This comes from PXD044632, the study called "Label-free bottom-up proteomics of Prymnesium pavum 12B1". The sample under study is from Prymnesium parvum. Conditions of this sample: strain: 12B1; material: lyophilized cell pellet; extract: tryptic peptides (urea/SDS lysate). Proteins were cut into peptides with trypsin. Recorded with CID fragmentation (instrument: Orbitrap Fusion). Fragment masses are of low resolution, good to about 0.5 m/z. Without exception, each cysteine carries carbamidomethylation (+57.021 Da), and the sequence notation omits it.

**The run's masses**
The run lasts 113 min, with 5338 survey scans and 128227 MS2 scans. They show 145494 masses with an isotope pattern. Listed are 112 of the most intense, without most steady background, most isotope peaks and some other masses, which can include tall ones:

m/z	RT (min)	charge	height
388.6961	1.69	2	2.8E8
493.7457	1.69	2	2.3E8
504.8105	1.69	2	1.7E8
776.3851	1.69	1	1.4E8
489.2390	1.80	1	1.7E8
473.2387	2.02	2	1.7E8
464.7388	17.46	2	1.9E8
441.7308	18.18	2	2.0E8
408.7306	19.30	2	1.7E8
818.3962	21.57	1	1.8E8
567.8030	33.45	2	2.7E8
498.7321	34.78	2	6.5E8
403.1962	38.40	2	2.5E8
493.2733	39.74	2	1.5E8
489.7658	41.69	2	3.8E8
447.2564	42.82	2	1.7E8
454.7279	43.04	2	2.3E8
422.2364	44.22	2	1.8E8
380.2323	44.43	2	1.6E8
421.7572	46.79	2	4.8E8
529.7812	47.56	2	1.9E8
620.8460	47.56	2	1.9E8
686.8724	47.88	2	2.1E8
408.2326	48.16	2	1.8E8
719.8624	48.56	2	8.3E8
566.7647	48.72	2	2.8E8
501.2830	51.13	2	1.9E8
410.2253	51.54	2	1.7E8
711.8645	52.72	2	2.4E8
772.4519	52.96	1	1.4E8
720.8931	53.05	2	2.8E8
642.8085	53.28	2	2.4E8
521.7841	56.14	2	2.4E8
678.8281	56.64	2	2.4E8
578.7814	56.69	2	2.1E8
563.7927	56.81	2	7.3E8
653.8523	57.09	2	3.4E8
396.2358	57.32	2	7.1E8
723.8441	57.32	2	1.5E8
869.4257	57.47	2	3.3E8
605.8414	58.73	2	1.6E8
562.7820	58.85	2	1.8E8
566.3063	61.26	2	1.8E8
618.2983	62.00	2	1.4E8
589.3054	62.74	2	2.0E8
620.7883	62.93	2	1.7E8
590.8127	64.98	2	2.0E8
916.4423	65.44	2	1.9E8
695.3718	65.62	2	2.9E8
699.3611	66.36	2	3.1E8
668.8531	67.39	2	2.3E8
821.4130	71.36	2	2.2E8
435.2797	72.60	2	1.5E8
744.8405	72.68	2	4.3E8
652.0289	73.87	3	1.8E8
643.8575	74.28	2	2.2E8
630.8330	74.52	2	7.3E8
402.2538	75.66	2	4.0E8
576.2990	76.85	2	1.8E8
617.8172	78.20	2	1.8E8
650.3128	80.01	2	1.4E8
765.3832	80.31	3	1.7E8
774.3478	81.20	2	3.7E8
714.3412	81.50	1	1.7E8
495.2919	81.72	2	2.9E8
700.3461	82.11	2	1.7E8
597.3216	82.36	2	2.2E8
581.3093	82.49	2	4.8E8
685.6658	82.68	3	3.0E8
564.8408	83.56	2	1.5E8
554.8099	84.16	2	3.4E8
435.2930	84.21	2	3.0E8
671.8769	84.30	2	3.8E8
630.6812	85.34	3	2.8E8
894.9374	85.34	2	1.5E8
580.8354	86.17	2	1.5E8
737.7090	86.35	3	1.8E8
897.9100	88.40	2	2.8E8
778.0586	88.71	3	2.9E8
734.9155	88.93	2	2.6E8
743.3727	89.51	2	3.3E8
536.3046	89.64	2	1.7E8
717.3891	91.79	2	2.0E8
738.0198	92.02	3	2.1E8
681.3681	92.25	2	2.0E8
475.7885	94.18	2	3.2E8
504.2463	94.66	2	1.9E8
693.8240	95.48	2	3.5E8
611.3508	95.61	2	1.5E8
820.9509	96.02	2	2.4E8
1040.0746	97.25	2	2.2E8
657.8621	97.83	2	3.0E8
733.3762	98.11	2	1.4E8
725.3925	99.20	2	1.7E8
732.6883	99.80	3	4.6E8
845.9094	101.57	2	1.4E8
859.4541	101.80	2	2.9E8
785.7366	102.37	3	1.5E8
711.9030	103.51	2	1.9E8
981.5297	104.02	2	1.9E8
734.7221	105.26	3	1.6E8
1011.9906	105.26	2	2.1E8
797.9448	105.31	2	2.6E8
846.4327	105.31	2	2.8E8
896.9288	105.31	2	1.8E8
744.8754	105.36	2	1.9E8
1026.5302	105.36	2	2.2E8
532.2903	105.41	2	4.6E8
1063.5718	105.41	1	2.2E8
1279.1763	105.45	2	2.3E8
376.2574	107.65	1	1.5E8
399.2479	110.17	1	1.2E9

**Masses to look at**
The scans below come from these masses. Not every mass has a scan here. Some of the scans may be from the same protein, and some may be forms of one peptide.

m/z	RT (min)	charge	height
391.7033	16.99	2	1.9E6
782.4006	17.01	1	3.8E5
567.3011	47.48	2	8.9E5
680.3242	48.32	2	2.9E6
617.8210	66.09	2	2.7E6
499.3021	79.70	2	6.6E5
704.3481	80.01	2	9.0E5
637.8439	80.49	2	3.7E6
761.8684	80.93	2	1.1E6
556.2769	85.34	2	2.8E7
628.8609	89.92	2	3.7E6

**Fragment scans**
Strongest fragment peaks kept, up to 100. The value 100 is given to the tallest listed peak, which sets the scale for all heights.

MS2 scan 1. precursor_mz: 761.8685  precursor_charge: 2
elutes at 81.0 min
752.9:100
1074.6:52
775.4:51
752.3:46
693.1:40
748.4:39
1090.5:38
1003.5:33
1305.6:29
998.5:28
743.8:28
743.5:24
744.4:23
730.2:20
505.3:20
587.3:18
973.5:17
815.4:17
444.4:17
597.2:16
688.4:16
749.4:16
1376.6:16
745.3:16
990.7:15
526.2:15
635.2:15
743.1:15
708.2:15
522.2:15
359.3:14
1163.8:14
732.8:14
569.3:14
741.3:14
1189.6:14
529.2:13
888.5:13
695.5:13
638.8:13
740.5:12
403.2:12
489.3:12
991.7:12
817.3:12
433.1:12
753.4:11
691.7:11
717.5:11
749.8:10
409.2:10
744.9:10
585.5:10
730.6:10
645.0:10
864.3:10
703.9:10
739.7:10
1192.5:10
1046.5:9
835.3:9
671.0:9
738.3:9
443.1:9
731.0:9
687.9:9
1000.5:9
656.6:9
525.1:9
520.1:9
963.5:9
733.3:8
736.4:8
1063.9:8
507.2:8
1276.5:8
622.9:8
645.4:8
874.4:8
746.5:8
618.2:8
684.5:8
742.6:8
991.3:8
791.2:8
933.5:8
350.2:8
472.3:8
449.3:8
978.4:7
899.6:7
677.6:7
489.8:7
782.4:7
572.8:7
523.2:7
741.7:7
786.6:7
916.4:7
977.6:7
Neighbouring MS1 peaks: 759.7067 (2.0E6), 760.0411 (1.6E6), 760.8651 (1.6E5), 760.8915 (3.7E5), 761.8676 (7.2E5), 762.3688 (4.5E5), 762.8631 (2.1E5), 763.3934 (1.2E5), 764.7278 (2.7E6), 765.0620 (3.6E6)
Annotation: 433.1 b4 | 520.1 b5 | 635.2 b6 | 688.4 y6 | 733.3 y13 2+ | 748.4 b7 | 749.4 b7 13C | 752.9 precursor-H2O 2+ | 775.4 y7 | 817.3 b8-H2O | 835.3 b8 | 888.5 y8 | 1003.5 y9 | 1090.5 y10 | 1189.6 y11 | 1192.5 b11 | 1305.6 b12 | 1376.6 b13
ID: GFEVSDLSNNELAK
ID confidence: almost certain
From: Threonine dehydratase (AB1Y20_004277, A0AB34J7R5)

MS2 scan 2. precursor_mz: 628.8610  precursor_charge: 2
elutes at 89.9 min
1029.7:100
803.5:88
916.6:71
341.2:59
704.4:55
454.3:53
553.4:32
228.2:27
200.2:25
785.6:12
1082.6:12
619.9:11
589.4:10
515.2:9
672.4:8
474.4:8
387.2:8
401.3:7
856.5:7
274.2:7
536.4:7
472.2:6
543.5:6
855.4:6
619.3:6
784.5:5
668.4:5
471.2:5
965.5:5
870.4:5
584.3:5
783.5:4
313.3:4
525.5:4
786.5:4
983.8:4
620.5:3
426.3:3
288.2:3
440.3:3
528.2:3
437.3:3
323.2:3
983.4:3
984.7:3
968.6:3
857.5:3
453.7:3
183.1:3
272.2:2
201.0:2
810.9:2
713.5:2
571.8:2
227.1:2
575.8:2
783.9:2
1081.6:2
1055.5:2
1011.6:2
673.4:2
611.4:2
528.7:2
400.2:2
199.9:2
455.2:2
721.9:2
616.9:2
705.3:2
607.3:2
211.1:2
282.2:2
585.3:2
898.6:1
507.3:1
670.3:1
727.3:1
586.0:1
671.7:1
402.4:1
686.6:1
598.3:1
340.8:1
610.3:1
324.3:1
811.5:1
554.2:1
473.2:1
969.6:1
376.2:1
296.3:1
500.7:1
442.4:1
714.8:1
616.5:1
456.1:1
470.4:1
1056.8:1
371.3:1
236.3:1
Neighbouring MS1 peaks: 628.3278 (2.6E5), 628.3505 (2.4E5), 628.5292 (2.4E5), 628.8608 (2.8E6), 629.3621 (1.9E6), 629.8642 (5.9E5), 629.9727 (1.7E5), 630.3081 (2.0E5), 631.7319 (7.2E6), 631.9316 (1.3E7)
Annotation: 200.2 a2 | 228.2 b2 | 274.2 y2 | 313.3 a3 | 323.2 b3-H2O | 341.2 b3 | 387.2 y3 | 426.3 a4 | 437.3 b4-NH3 | 454.3 b4 | 455.2 b4 13C | 474.4 y4 | 515.2 y9 2+ | 525.5 a5 | 536.4 b5-NH3 | 553.4 b5 | 554.2 b5 13C | 571.8 y10 2+ | 589.4 y5 | 619.9 precursor-H2O 2+ | 668.4 b6 | 704.4 y6 | 705.3 y6 13C | 783.5 b7 | 785.6 y7-H2O | 803.5 y7 | 870.4 b8 | 916.6 y8 | 965.5 b9-H2O | 1029.7 y9 | 1082.6 b10
ID: NILLVDDSIVR
ID confidence: almost certain
From: Amidophosphoribosyltransferase (AB1Y20_022375, A0AB34JIM6)

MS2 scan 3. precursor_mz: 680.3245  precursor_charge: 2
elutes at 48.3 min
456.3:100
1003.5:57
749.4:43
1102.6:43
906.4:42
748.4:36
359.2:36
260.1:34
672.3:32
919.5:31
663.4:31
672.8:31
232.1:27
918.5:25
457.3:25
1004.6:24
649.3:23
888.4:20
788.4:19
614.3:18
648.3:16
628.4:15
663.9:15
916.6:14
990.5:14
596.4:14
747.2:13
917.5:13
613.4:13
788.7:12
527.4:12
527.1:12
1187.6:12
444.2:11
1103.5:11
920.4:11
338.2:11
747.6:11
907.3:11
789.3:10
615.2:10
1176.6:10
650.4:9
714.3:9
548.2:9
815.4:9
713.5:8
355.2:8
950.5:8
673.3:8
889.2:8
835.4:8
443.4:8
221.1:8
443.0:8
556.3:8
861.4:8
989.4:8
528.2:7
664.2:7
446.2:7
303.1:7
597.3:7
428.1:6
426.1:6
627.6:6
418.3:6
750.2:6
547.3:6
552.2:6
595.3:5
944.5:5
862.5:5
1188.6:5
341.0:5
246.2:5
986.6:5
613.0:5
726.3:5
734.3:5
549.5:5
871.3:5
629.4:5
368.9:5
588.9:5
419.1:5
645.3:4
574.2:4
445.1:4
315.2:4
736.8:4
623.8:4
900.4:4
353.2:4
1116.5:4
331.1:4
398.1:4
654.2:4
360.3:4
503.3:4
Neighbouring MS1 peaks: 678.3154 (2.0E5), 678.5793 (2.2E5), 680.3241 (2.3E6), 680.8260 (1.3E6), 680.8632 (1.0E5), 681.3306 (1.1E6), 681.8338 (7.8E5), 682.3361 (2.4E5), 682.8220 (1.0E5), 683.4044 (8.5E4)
Annotation: 232.1 y2 | 303.1 y3 | 355.2 b4-NH3 | 418.3 y4 | 426.1 b5-NH3 | 443.4 b5 | 547.3 y5 | 595.3 b7-H2O | 596.4 b7-NH3 | 597.3 b7-NH3 13C | 613.4 b7 | 648.3 y6 | 672.3 precursor-NH3 2+ | 747.2 y7 | 900.4 y9-NH3
ID: GQDAAGIVTEDAGR
ID confidence: highly likely
From: Amidophosphoribosyltransferase (AB1Y20_022375, A0AB34JIM6)

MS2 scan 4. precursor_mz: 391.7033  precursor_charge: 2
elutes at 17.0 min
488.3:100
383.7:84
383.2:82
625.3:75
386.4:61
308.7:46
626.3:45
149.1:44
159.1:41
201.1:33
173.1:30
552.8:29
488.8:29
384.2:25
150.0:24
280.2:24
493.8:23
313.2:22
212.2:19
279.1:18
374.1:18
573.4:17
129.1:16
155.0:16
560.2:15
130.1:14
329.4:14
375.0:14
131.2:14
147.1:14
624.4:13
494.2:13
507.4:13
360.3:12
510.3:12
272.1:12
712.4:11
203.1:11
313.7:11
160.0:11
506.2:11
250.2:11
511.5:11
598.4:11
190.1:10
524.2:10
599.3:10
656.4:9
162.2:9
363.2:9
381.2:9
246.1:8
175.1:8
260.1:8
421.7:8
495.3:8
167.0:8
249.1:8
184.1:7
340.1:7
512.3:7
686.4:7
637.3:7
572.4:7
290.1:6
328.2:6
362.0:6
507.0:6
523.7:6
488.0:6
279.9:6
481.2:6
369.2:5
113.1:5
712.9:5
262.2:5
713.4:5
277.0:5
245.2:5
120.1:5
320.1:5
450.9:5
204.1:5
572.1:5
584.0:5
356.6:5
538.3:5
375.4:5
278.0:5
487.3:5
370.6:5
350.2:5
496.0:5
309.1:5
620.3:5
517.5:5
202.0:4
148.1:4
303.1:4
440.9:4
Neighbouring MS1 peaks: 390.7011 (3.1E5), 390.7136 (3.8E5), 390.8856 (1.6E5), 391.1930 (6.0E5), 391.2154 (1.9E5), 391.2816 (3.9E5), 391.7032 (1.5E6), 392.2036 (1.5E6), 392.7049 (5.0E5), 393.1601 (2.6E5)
Annotation: 129.1 y1-H2O | 147.1 y1 | 159.1 b2 | 245.2 a3 | 260.1 y2 | 360.3 b4 | 383.2 precursor-H2O 2+ | 383.7 precursor-NH3 2+ | 506.2 b5-NH3 | 510.3 y4 | 624.4 y5
ID: ASNSYLK
ID confidence: highly likely
From: Amidophosphoribosyltransferase (AB1Y20_022375, A0AB34JIM6)

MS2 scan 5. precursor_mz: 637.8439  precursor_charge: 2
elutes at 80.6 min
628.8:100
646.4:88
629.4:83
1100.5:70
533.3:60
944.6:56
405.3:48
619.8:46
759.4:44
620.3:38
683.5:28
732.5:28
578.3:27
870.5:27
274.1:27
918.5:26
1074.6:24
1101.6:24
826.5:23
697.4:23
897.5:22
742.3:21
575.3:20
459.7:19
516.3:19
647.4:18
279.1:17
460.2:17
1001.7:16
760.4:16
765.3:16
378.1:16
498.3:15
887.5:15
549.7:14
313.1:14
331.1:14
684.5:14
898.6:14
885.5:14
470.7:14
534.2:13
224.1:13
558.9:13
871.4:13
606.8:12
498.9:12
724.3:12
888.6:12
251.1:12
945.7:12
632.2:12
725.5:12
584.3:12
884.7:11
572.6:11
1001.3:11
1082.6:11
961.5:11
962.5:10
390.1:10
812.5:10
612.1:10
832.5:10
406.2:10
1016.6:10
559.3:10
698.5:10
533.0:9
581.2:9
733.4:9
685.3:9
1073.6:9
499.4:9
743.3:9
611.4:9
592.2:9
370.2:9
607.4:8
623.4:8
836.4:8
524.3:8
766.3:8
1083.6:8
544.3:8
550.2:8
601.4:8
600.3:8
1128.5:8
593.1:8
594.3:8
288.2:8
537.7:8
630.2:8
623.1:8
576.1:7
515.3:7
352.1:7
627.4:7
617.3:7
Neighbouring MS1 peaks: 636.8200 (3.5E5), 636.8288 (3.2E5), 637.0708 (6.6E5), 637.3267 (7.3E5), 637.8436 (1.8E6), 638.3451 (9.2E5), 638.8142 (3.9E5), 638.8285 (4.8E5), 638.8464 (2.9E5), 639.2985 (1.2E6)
Annotation: 274.1 y2 | 313.1 b4-H2O | 331.1 b4 | 370.2 b5-H2O | 405.3 y3 | 406.2 y3 13C | 498.3 b6-H2O | 515.3 y4-H2O | 516.3 b6 or y4-NH3 | 533.3 y4 | 534.2 y4 13C | 600.3 y11-H2O 2+ | 601.4 a7 | 611.4 b7-H2O | 628.8 precursor-H2O 2+ | 646.4 y5 | 647.4 y5 13C | 742.3 b8 | 743.3 b8 13C | 759.4 y6 | 760.4 y6 13C | 870.5 b9 | 871.4 b9 13C | 887.5 y7 | 944.6 y8 | 945.7 y8 13C | 1001.7 b10 | 1082.6 b11-H2O | 1083.6 b11-H2O 13C | 1100.5 b11 | 1101.6 b11 13C
ID: GTTAGQIIQMVR
ID confidence: almost certain
From: Amidophosphoribosyltransferase (AB1Y20_022375, A0AB34JIM6)

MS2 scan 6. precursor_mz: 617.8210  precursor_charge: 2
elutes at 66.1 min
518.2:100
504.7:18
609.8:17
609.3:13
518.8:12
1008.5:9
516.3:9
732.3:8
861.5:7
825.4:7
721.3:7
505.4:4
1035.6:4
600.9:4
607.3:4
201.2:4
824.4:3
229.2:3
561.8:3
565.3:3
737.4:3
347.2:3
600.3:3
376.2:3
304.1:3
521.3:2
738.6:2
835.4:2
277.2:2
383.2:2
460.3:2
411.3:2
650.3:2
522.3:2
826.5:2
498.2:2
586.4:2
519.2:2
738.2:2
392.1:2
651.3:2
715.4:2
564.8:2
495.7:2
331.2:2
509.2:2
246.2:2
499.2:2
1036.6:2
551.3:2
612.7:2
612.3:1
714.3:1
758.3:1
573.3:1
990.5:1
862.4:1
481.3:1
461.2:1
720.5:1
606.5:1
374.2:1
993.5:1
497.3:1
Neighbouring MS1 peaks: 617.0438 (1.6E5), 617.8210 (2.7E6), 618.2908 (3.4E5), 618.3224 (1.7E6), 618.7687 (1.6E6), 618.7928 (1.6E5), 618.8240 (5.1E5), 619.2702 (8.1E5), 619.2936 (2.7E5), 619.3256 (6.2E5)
Annotation: 201.2 b2 | 229.2 y2-NH3 | 383.2 a4 | 411.3 b4 | 518.2 y9 2+ | 521.3 y4 | 609.8 precursor-NH3 2+ | 737.4 y6 | 824.4 y7 | 861.5 b8 | 862.4 b8 13C
ID: LSPISSEFQAR
ID confidence: almost certain
From: Amidophosphoribosyltransferase (AB1Y20_022375, A0AB34JIM6)

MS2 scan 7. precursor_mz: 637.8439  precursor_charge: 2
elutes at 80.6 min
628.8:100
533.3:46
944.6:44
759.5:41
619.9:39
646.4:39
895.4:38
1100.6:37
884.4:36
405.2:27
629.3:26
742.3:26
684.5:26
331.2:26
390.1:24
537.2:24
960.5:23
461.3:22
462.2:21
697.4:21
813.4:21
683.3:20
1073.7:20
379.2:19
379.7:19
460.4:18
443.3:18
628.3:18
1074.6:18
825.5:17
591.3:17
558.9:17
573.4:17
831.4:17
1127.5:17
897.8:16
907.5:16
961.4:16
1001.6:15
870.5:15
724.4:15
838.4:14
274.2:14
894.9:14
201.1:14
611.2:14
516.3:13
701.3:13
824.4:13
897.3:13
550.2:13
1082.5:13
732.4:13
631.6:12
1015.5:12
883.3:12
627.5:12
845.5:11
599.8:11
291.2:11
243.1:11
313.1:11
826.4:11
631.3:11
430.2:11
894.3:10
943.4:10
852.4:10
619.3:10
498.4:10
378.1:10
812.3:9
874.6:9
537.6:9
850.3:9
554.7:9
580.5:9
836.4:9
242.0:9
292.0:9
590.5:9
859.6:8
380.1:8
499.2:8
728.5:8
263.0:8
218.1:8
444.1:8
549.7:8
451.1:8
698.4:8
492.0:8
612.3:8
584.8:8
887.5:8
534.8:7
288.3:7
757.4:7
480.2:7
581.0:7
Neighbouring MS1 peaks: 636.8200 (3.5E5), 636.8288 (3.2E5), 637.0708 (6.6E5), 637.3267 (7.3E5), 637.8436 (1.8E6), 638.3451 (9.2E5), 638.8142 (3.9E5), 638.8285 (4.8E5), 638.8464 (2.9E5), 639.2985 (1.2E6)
The same precursor as scan 5 and at about the same time. Shared peaks include that scan's b11, y2, y3, y4, y5, y6, y7 and y8.
Annotation: 242.0 b3-H2O | 274.2 y2 | 313.1 b4-H2O | 331.2 b4 | 405.2 y3 | 516.3 b6 | 533.3 y4 | 558.9 y10 2+ | 628.8 precursor-H2O 2+ | 646.4 y5 | 724.4 b8-H2O | 759.5 y6 | 870.5 b9 | 887.5 y7 | 944.6 y8 | 1001.6 b10 | 1015.5 y9 | 1100.6 b11
ID: GTTAGQIIQMVR
ID confidence: almost certain
From: Amidophosphoribosyltransferase (AB1Y20_022375, A0AB34JIM6)

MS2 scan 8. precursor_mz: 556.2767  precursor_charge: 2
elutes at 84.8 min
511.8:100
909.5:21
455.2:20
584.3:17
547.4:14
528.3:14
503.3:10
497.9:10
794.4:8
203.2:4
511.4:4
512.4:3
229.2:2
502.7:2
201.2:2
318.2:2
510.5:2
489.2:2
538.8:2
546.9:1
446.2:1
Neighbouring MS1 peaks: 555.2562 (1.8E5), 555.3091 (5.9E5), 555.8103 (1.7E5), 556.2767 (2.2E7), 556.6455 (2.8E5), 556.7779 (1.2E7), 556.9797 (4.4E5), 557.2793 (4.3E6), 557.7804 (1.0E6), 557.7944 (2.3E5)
Annotation: none made
ID: no confident match

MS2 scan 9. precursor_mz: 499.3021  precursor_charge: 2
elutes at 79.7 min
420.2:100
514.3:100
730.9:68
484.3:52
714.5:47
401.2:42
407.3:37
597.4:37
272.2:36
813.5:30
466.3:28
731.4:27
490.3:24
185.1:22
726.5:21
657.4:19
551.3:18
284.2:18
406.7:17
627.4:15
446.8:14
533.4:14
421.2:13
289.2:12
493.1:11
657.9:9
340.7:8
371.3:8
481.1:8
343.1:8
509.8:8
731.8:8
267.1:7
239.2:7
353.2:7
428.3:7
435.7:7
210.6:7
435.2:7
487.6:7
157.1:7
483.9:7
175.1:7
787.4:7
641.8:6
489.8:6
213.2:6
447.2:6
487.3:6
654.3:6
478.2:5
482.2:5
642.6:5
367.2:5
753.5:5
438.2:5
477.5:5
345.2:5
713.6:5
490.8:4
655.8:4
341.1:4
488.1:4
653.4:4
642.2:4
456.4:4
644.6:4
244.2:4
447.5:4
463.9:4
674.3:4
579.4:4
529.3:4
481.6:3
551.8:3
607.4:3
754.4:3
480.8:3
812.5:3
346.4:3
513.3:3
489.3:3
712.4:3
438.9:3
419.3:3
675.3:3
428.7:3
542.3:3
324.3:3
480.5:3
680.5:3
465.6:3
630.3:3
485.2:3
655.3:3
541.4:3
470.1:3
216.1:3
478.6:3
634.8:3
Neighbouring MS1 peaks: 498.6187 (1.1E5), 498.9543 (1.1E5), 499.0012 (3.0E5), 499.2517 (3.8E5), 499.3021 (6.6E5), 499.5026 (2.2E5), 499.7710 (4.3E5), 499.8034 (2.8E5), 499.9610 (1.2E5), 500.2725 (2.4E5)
Annotation: 175.1 y1 | 185.1 b2 | 272.2 y2 | 284.2 b3 | 371.3 b4 | 401.2 y3 | 407.3 y7 2+ | 466.3 b5-H2O | 484.3 b5 | 485.2 b5 13C | 490.3 precursor-H2O 2+ | 514.3 y4 | 597.4 b6 | 627.4 y5 | 714.5 y6 | 726.5 b7 | 813.5 y7
ID: ALVSLIEPR
ID confidence: almost certain
From: Threonine dehydratase (AB1Y20_004277, A0AB34J7R5)

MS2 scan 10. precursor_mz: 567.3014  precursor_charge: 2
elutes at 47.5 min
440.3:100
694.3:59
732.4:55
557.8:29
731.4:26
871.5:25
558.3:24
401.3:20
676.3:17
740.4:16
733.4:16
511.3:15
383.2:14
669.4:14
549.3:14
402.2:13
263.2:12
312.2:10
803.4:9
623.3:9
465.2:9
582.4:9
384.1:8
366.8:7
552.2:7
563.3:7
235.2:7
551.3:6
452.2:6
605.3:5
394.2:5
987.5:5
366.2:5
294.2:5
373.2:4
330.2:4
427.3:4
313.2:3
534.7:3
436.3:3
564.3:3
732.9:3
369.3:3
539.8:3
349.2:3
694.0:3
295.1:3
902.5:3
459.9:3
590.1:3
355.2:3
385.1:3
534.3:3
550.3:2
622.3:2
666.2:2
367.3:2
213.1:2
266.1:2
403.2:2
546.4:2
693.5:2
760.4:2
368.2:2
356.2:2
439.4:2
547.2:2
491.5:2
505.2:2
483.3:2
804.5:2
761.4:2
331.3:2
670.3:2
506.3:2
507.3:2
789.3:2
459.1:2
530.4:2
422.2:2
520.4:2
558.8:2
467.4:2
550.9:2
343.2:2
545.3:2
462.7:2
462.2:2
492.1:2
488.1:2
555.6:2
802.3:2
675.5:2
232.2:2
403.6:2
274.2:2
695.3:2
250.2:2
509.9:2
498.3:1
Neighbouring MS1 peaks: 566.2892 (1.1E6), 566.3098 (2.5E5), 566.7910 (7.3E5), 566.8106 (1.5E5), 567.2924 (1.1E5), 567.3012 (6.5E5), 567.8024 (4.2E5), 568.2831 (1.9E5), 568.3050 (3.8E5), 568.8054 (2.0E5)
Annotation: 235.2 a2 | 263.2 b2 | 366.2 a3 | 394.2 b3 | 440.3 y4 | 465.2 b4 | 511.3 y5 | 534.3 b5-H2O | 552.2 b5 | 558.3 precursor-H2O 2+ | 582.4 y6 | 605.3 b6-H2O | 623.3 b6 | 669.4 y7 | 670.3 y7 13C | 676.3 b7-H2O | 694.3 b7 | 695.3 b7 13C | 740.4 y8 | 871.5 y9 | 987.5 b10
ID: VYMASAAPPVK
ID confidence: almost certain
From: Amidophosphoribosyltransferase (AB1Y20_022375, A0AB34JIM6)

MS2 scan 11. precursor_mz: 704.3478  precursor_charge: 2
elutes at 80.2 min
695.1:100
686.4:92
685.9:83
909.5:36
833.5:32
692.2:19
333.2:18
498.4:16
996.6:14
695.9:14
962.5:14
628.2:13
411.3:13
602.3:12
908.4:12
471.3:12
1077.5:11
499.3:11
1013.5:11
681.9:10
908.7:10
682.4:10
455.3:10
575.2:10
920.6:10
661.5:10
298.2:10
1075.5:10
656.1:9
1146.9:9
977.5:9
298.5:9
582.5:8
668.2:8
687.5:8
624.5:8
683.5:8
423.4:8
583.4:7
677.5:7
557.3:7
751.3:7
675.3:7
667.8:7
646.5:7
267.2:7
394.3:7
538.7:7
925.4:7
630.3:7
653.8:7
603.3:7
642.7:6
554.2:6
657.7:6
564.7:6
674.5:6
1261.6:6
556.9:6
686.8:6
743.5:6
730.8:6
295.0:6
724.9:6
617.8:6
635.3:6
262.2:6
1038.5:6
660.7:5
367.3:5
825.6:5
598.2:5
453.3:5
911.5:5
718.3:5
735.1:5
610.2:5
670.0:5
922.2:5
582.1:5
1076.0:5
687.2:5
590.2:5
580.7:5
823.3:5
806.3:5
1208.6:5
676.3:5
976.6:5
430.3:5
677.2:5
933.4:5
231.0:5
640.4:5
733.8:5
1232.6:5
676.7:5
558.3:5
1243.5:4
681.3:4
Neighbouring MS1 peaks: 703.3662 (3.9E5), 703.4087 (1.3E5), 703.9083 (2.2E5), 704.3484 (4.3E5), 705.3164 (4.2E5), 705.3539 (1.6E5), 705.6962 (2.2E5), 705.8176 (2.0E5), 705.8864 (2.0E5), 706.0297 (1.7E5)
Annotation: 262.2 b2 | 333.2 b3 | 430.3 y4 | 557.3 b5-H2O | 575.2 b5 | 602.3 y6 | 695.1 precursor-H2O 2+ | 806.3 b7 | 833.5 y8 | 962.5 y9 | 1075.5 y10 | 1243.5 b12-H2O | 1261.6 b12
ID: TCALECAATLGIK
ID confidence: almost certain
From: Amidophosphoribosyltransferase (AB1Y20_022375, A0AB34JIM6)

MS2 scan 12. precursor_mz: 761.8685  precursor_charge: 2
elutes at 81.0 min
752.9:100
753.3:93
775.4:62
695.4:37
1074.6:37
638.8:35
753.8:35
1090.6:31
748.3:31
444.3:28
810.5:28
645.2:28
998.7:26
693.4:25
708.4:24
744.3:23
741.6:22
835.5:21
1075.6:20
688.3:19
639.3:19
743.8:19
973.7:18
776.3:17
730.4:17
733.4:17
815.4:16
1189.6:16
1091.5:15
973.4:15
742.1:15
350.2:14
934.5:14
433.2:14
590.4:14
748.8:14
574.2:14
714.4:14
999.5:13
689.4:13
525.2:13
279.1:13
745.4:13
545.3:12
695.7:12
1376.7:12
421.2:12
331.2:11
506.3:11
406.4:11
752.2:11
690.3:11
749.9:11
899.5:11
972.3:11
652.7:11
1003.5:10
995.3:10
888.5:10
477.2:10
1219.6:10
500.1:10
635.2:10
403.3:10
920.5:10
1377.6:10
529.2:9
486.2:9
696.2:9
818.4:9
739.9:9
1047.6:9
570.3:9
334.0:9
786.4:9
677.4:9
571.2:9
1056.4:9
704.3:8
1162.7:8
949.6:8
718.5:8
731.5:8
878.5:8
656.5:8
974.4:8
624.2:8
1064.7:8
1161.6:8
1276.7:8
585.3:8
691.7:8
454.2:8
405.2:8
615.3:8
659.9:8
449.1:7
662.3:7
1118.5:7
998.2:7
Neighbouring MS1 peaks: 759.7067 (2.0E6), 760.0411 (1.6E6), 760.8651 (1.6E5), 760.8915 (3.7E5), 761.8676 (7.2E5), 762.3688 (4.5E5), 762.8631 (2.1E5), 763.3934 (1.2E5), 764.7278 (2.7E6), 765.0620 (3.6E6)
The same precursor as scan 1 and at about the same time. Recurring here: that scan's b13, y6, y7, y8, y9, y10, y11 and y13 2+.
Annotation: 331.2 y3 | 405.2 a4 | 433.2 b4 | 574.2 y5 | 635.2 b6 | 659.9 y12 2+ | 688.3 y6 | 730.4 b7-H2O | 731.5 b7-H2O 13C | 733.4 y13 2+ | 748.3 b7 | 752.9 precursor-H2O 2+ | 775.4 y7 | 776.3 y7 13C | 888.5 y8 | 1003.5 y9 | 1090.6 y10 | 1091.5 y10 13C | 1189.6 y11 | 1376.7 b13 | 1377.6 b13 13C
ID: GFEVSDLSNNELAK
ID confidence: almost certain
From: Threonine dehydratase (AB1Y20_004277, A0AB34J7R5)

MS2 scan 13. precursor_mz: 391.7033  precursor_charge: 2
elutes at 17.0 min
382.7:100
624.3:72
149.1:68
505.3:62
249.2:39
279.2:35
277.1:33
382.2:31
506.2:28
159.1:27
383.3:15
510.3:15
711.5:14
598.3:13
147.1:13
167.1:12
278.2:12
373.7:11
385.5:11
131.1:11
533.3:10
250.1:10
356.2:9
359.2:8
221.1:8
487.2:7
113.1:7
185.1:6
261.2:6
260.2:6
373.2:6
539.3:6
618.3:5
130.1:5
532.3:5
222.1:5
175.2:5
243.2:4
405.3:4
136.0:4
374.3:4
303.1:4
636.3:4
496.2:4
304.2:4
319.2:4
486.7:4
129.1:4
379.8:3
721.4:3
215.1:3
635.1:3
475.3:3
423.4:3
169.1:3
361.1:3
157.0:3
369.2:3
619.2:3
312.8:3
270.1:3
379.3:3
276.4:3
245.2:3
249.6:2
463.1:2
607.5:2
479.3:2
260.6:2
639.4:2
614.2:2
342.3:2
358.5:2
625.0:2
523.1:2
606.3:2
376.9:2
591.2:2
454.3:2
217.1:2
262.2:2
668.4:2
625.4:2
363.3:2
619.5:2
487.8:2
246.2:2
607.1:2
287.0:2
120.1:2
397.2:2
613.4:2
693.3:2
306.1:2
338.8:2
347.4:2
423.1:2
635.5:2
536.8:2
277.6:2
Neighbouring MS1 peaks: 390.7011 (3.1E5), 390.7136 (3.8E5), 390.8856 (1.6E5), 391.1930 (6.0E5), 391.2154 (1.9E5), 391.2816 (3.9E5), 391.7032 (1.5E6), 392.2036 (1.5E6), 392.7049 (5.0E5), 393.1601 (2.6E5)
The same precursor as scan 4 and at about the same time. Recurring here: scan 4's b2, y1, y2, y4 and y5.
Annotation: 129.1 y1-H2O | 130.1 y1-NH3 | 131.1 a2 | 136.0 immonium Y | 147.1 y1 | 159.1 b2 | 243.2 y2-NH3 | 245.2 a3 | 260.2 y2 | 356.2 y6 2+ | 382.7 precursor-H2O 2+ | 405.3 y3-H2O | 423.4 y3 | 505.3 b5-H2O | 506.2 b5-H2O 13C | 510.3 y4 | 618.3 b6-H2O | 624.3 y5 | 636.3 b6 | 711.5 y6
ID: ASNSYLK
ID confidence: almost certain
From: Amidophosphoribosyltransferase (AB1Y20_022375, A0AB34JIM6)

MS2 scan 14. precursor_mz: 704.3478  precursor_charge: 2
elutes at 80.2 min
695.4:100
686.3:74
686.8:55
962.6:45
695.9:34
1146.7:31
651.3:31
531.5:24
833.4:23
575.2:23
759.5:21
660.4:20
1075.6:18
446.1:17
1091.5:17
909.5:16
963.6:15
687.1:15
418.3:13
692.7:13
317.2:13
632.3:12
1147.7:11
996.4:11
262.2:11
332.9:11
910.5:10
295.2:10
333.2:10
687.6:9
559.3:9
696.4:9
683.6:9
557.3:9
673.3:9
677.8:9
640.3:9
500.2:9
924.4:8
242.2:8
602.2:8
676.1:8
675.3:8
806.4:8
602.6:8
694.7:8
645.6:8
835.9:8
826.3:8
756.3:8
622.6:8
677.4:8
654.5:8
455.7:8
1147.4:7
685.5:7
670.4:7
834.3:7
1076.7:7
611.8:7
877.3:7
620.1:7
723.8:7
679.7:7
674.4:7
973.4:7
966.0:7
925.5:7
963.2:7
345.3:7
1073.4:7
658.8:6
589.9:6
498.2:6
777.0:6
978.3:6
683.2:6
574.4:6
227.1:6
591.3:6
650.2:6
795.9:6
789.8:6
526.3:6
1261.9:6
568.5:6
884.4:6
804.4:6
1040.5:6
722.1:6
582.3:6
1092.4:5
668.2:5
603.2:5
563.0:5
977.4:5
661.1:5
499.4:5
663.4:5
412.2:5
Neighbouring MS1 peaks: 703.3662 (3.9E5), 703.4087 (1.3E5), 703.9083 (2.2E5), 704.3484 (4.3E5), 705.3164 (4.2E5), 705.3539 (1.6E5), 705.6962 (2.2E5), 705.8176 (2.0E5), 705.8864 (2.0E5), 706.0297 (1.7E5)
Same precursor as scan 11 and at about the same time. Recurring here: that scan's b2, b3, b5, b7, y8, y9 and y10.
Annotation: 242.2 y2-H2O | 262.2 b2 | 317.2 y3 | 333.2 b3 | 418.3 a4 | 446.1 b4 | 531.5 y5 | 557.3 b5-H2O | 575.2 b5 | 695.4 precursor-H2O 2+ | 806.4 b7 | 833.4 y8 | 834.3 y8 13C | 877.3 b8 | 962.6 y9 | 1073.4 b10-H2O | 1075.6 y10 | 1076.7 y10 13C | 1091.5 b10 | 1092.4 b10 13C | 1146.7 y11
ID: TCALECAATLGIK
ID confidence: almost certain
From: Amidophosphoribosyltransferase (AB1Y20_022375, A0AB34JIM6)

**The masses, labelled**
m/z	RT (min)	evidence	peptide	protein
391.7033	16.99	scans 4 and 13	ASNSYLK	Amidophosphoribosyltransferase (A0AB34JIM6)
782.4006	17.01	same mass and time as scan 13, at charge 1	ASNSYLK	Amidophosphoribosyltransferase (A0AB34JIM6)
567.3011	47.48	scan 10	VYMASAAPPVK	Amidophosphoribosyltransferase (A0AB34JIM6)
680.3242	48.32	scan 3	GQDAAGIVTEDAGR	Amidophosphoribosyltransferase (A0AB34JIM6)
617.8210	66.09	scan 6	LSPISSEFQAR	Amidophosphoribosyltransferase (A0AB34JIM6)
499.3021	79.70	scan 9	ALVSLIEPR	Threonine dehydratase (A0AB34J7R5)
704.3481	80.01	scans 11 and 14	TCALECAATLGIK	Amidophosphoribosyltransferase (A0AB34JIM6)
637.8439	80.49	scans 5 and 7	GTTAGQIIQMVR	Amidophosphoribosyltransferase (A0AB34JIM6)
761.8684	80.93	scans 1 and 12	GFEVSDLSNNELAK	Threonine dehydratase (A0AB34J7R5)
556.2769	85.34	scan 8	unlabelled	-
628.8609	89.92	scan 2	NILLVDDSIVR	Amidophosphoribosyltransferase (A0AB34JIM6)

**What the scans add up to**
- Scans 1, 9 and 12: 2 peptides of Threonine dehydratase (AB1Y20_004277, A0AB34J7R5). These scans cover residues 394-402 and 442-455 of its 556 residues.
- Scans 2, 3, 4, 5, 6, 7, 10, 11, 13 and 14: 7 peptides of Amidophosphoribosyltransferase (AB1Y20_022375, A0AB34JIM6). These scans cover residues 53-66, 361-373, 410-443, 450-460 and 513-519 of its 582 residues.